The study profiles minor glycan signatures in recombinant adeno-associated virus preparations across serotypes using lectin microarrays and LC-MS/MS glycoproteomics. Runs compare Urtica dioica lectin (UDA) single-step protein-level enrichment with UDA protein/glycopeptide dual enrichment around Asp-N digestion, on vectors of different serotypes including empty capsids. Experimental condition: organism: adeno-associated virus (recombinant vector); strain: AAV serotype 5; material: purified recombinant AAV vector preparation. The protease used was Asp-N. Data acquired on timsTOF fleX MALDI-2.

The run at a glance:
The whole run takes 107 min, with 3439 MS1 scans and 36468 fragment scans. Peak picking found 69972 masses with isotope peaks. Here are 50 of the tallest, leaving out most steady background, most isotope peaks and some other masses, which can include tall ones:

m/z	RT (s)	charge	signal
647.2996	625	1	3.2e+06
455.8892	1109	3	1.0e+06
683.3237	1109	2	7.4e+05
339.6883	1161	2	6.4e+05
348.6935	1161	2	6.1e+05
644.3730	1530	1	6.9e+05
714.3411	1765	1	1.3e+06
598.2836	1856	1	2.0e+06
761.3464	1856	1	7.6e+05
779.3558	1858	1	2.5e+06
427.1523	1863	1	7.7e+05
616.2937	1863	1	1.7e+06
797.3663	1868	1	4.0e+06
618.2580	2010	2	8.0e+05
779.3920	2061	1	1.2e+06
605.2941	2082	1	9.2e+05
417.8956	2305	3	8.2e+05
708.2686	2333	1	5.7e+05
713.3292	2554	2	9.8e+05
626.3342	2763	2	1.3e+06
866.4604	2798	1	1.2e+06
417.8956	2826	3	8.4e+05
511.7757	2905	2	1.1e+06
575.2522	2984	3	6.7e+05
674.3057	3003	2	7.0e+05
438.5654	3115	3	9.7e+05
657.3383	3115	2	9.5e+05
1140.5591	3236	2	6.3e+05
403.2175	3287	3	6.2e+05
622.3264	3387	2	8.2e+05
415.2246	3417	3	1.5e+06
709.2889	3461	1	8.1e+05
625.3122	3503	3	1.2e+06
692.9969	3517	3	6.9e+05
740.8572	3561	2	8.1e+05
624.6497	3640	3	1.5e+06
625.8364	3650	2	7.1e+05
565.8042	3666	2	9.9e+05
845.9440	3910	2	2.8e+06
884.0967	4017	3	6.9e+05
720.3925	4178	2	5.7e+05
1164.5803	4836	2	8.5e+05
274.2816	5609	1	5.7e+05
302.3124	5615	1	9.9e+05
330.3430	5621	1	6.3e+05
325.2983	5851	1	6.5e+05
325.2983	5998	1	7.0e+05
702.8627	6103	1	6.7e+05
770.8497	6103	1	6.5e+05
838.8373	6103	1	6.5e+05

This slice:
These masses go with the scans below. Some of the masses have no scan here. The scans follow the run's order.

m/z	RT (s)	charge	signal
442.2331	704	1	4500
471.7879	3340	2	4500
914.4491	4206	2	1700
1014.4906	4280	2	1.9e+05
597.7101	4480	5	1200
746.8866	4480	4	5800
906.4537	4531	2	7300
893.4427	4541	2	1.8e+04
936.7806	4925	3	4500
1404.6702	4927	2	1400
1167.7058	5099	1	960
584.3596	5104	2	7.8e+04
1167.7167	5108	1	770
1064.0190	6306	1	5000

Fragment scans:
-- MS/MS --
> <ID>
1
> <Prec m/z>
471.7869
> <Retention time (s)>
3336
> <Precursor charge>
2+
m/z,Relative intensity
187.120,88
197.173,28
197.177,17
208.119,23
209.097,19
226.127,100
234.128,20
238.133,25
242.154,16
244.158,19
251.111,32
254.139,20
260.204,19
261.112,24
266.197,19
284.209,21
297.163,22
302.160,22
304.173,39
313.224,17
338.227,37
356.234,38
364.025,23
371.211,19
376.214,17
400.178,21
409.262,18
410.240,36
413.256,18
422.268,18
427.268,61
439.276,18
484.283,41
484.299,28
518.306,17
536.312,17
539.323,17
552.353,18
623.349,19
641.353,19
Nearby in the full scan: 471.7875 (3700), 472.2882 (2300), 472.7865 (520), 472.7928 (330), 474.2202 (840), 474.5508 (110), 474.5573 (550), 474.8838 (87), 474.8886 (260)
Best candidate: DVANKIGII 0.85
Fragment matches:
400.178 b(4)
623.349 b(6)-H2O
641.353 b(6)

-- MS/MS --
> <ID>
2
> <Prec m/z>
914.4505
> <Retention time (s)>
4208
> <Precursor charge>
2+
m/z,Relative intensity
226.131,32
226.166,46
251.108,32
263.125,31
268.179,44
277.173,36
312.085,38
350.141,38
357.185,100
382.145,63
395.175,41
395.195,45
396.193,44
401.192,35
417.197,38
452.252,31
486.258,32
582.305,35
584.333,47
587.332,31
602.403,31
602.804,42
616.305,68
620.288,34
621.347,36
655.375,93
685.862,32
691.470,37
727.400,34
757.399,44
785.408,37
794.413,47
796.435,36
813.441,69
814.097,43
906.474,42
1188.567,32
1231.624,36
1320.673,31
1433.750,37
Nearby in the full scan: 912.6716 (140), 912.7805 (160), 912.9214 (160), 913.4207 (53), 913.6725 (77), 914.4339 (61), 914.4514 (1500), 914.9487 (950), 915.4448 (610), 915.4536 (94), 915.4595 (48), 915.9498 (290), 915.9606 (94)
Best candidate: DIQKVAGTWYSLAM(ox)AAS 0.90
Fragment matches:
584.333 b(5)
616.305 b(11)-H2O++
655.375 b(6)
796.435 b(8)-NH3
813.441 b(8)
1231.624 b(11)-H2O
1433.750 b(13)

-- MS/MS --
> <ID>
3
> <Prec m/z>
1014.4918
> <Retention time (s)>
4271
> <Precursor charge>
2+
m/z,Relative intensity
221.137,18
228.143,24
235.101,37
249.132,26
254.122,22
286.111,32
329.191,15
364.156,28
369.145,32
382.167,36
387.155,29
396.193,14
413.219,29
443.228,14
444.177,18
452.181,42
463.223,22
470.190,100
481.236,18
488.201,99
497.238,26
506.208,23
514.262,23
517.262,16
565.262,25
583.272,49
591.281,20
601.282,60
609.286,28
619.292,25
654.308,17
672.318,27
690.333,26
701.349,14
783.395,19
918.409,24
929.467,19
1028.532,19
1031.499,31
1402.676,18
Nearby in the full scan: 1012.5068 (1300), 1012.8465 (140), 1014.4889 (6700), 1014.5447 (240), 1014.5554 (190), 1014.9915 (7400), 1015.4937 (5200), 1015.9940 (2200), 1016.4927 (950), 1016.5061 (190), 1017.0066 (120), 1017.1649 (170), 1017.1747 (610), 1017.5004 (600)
Best candidate: DSTTTIANNLTSTVQVFTD 0.90
Fragment matches:
364.156 y(3)-H2O
382.167 y(3)
387.155 b(4)-H2O
463.223 y(4)-H2O
481.236 y(4)
488.201 b(5)-H2O
506.208 b(5)
591.281 y(5)-H2O
601.282 b(6)-H2O
609.286 y(5)
619.292 b(6)
672.318 b(7)-H2O
690.333 b(7)
918.409 b(9)
1031.499 b(10)
1402.676 b(14)-NH3

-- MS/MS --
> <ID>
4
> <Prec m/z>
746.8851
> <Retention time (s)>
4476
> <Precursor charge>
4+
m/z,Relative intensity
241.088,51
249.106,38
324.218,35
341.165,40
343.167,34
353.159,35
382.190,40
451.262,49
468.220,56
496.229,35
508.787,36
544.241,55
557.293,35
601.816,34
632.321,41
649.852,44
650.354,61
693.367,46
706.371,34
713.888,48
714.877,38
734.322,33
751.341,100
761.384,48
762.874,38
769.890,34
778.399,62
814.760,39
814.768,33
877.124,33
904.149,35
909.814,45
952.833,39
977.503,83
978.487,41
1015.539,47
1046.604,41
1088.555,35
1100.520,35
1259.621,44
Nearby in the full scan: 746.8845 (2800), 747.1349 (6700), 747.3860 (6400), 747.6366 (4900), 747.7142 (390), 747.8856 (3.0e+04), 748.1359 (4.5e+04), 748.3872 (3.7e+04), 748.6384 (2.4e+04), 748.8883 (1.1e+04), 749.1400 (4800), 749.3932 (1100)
Best candidate: EEVGEGLREFLGLEAGPPKPKPNQQHQ 0.60
Fragment matches:
468.220 int(PNQQ)
649.852 y(11)++
650.354 y(11)++ 13C
693.367 int(PKPNQQ)
706.371 b(13)-H2O++
713.888 y(13)++
734.322 y(6)-NH3
751.341 y(6)
769.890 y(14)-NH3++
778.399 y(14)++
1259.621 b(11)

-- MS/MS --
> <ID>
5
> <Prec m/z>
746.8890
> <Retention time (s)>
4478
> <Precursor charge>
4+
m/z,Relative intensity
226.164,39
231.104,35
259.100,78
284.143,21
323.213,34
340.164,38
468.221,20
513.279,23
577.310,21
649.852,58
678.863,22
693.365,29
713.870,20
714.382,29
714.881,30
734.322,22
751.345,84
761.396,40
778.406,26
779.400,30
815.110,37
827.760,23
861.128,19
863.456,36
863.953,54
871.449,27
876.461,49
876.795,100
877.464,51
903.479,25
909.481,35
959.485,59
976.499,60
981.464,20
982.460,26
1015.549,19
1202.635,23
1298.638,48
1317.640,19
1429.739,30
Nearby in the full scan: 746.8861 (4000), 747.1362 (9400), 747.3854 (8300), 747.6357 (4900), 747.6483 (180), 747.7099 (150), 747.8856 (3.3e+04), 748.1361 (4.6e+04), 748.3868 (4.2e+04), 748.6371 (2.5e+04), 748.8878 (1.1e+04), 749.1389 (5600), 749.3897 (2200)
Best candidate: EEVGEGLREFLGLEAGPPKPKPNQQHQ 0.90
Fragment matches:
340.164 int(PNQ)
468.221 int(PNQQ)
649.852 y(11)++
693.365 int(PKPNQQ)
713.870 y(13)++
734.322 y(6)-NH3
751.345 y(6)
778.406 y(14)++
863.456 y(16)++
863.953 y(16)++ 13C
876.461 y(24)+++
876.795 y(24)+++ 13C
909.481 y(25)+++
959.485 y(8)-NH3
976.499 y(8)
981.464 b(9)-H2O
982.460 b(9)-NH3
1298.638 b(12)-H2O
1429.739 b(13)

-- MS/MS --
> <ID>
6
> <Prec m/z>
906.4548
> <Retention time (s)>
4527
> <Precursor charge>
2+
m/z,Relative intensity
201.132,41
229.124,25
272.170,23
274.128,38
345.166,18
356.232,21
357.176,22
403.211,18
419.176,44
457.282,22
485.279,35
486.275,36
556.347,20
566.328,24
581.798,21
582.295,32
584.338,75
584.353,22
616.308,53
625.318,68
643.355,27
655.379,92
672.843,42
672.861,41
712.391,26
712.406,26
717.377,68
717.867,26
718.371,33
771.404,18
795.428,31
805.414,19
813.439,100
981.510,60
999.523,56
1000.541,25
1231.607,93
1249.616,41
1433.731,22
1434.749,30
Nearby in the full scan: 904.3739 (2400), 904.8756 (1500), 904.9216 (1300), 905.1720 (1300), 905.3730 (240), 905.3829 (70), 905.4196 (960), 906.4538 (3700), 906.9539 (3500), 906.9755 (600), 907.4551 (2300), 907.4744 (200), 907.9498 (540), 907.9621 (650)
Relative to scan 2, the neutral mass is about 15.99 Da lighter. The peaks in common include scan 2's b(5), b(6), b(8) and b(13).
Best candidate: DIQKVAGTWYSLAMAAS 0.99
Fragment matches:
357.176 b(3)
485.279 b(4)
556.347 a(5)
566.328 b(5)-H2O
581.798 b(10)++
584.338 b(5)
616.308 b(11)-H2O++
625.318 b(11)++
655.379 b(6)
672.843 b(12)-H2O++
712.391 b(7)
717.377 b(13)++
795.428 b(8)-H2O
813.439 b(8)
981.510 b(9)-H2O
999.523 b(9)
1231.607 b(11)-H2O
1249.616 b(11)
1433.731 b(13)

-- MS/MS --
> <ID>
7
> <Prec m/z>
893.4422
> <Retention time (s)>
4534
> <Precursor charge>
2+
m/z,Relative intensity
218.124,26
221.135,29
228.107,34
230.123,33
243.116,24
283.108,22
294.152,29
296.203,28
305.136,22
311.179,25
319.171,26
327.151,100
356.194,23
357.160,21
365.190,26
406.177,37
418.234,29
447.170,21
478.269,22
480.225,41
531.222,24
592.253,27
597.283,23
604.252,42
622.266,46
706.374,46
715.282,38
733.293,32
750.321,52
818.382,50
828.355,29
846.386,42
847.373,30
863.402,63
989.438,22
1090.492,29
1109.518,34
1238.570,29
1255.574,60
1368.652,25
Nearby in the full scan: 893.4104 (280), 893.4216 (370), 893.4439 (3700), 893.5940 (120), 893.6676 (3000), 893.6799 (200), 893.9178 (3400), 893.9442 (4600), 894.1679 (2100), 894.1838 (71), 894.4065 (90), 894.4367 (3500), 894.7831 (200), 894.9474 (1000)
Best candidate: GTWYNQLGSTFIVTAGA 0.90
Fragment matches:
327.151 b(3)-H2O
356.194 int(NQL)
418.234 y(5)
592.253 int(WYNQ)
604.252 b(5)-H2O
622.266 b(5)
733.293 b(6)-NH3
750.321 b(6)
846.386 b(7)-NH3
863.402 b(7)
989.438 b(9)-H2O
1090.492 b(10)-H2O
1238.570 b(11)-NH3
1255.574 b(11)
1368.652 b(12)

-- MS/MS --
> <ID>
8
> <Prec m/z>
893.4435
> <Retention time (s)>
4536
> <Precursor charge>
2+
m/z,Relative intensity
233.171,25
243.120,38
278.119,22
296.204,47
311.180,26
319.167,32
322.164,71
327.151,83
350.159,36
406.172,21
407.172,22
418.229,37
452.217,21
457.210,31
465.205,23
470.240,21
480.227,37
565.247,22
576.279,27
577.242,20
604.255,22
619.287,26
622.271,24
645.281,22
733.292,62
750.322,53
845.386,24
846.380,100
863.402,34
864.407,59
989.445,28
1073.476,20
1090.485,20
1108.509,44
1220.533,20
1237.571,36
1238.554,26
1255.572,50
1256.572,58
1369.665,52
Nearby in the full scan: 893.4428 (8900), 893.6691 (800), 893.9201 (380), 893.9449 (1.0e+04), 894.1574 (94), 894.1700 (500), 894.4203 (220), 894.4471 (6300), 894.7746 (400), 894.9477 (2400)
Same precursor as scan 7 and at about the same time. Shared peaks include that scan's b(5), b(6), b(7), b(11) and y(5).
Best candidate: GTWYNQLGSTFIVTAGA 0.90
Fragment matches:
319.167 y(4)
327.151 b(3)-H2O
406.172 int(YNQ)
418.229 y(5)
604.255 b(5)-H2O
622.271 b(5)
733.292 b(6)-NH3
750.322 b(6)
845.386 b(7)-H2O
846.380 b(7)-NH3
863.402 b(7)
989.445 b(9)-H2O
1090.485 b(10)-H2O
1108.509 b(10)
1237.571 b(11)-H2O
1238.554 b(11)-NH3
1255.572 b(11)
1256.572 b(11) 13C

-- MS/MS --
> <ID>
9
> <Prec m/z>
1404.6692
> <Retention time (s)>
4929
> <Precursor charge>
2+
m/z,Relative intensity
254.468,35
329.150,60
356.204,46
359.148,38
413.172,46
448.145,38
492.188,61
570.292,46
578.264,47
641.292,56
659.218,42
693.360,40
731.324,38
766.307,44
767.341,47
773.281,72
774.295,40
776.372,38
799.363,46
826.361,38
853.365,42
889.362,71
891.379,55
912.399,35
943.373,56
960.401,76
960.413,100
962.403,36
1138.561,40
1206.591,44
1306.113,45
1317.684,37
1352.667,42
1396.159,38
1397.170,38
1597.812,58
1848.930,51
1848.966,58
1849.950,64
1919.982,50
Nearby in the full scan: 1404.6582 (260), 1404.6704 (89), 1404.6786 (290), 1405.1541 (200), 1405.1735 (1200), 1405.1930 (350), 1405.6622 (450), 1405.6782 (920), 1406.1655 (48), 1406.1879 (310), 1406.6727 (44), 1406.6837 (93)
Best candidate: DVNVEM(ox)NAAPGVDLTQLLNNMRSQY 0.90
Fragment matches:
329.150 b(3)
889.362 b(8)
912.399 y(7)
943.373 b(9)-NH3
960.413 b(9)
1138.561 y(9)
1206.591 b(22)++
1396.159 precursor-NH3++
1848.930 y(16)
1919.982 y(17)

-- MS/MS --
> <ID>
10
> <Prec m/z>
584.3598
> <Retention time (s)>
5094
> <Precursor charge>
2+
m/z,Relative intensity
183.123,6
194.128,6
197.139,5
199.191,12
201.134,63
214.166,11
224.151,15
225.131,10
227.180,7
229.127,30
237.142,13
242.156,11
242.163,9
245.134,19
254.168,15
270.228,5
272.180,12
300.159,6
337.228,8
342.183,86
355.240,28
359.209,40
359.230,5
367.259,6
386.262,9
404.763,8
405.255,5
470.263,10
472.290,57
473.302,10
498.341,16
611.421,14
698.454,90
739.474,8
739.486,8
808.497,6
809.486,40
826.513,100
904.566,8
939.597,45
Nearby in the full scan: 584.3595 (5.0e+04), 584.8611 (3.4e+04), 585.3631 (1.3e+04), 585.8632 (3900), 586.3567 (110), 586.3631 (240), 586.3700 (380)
Best candidate: DLLQLLLPRS 0.99
Fragment matches:
342.183 y(3)-NH3
359.209 y(3)
404.763 y(7)-H2O++
405.255 y(7)-NH3++
470.263 b(4)
472.290 y(4)
698.454 y(6)
808.497 y(7)-H2O
809.486 y(7)-NH3
826.513 y(7)
939.597 y(8)

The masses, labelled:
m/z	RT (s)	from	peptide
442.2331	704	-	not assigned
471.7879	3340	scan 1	DVANKIGII
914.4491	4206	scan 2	DIQKVAGTWYSLAM(ox)AAS
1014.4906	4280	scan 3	DSTTTIANNLTSTVQVFTD
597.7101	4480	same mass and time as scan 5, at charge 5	EEVGEGLREFLGLEAGPPKPKPNQQHQ
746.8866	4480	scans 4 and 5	EEVGEGLREFLGLEAGPPKPKPNQQHQ
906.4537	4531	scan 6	DIQKVAGTWYSLAMAAS
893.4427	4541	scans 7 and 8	GTWYNQLGSTFIVTAGA
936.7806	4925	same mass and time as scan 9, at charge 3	DVNVEM(ox)NAAPGVDLTQLLNNMRSQY
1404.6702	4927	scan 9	DVNVEM(ox)NAAPGVDLTQLLNNMRSQY
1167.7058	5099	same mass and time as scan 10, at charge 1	DLLQLLLPRS
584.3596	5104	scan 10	DLLQLLLPRS
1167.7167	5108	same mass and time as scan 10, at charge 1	DLLQLLLPRS
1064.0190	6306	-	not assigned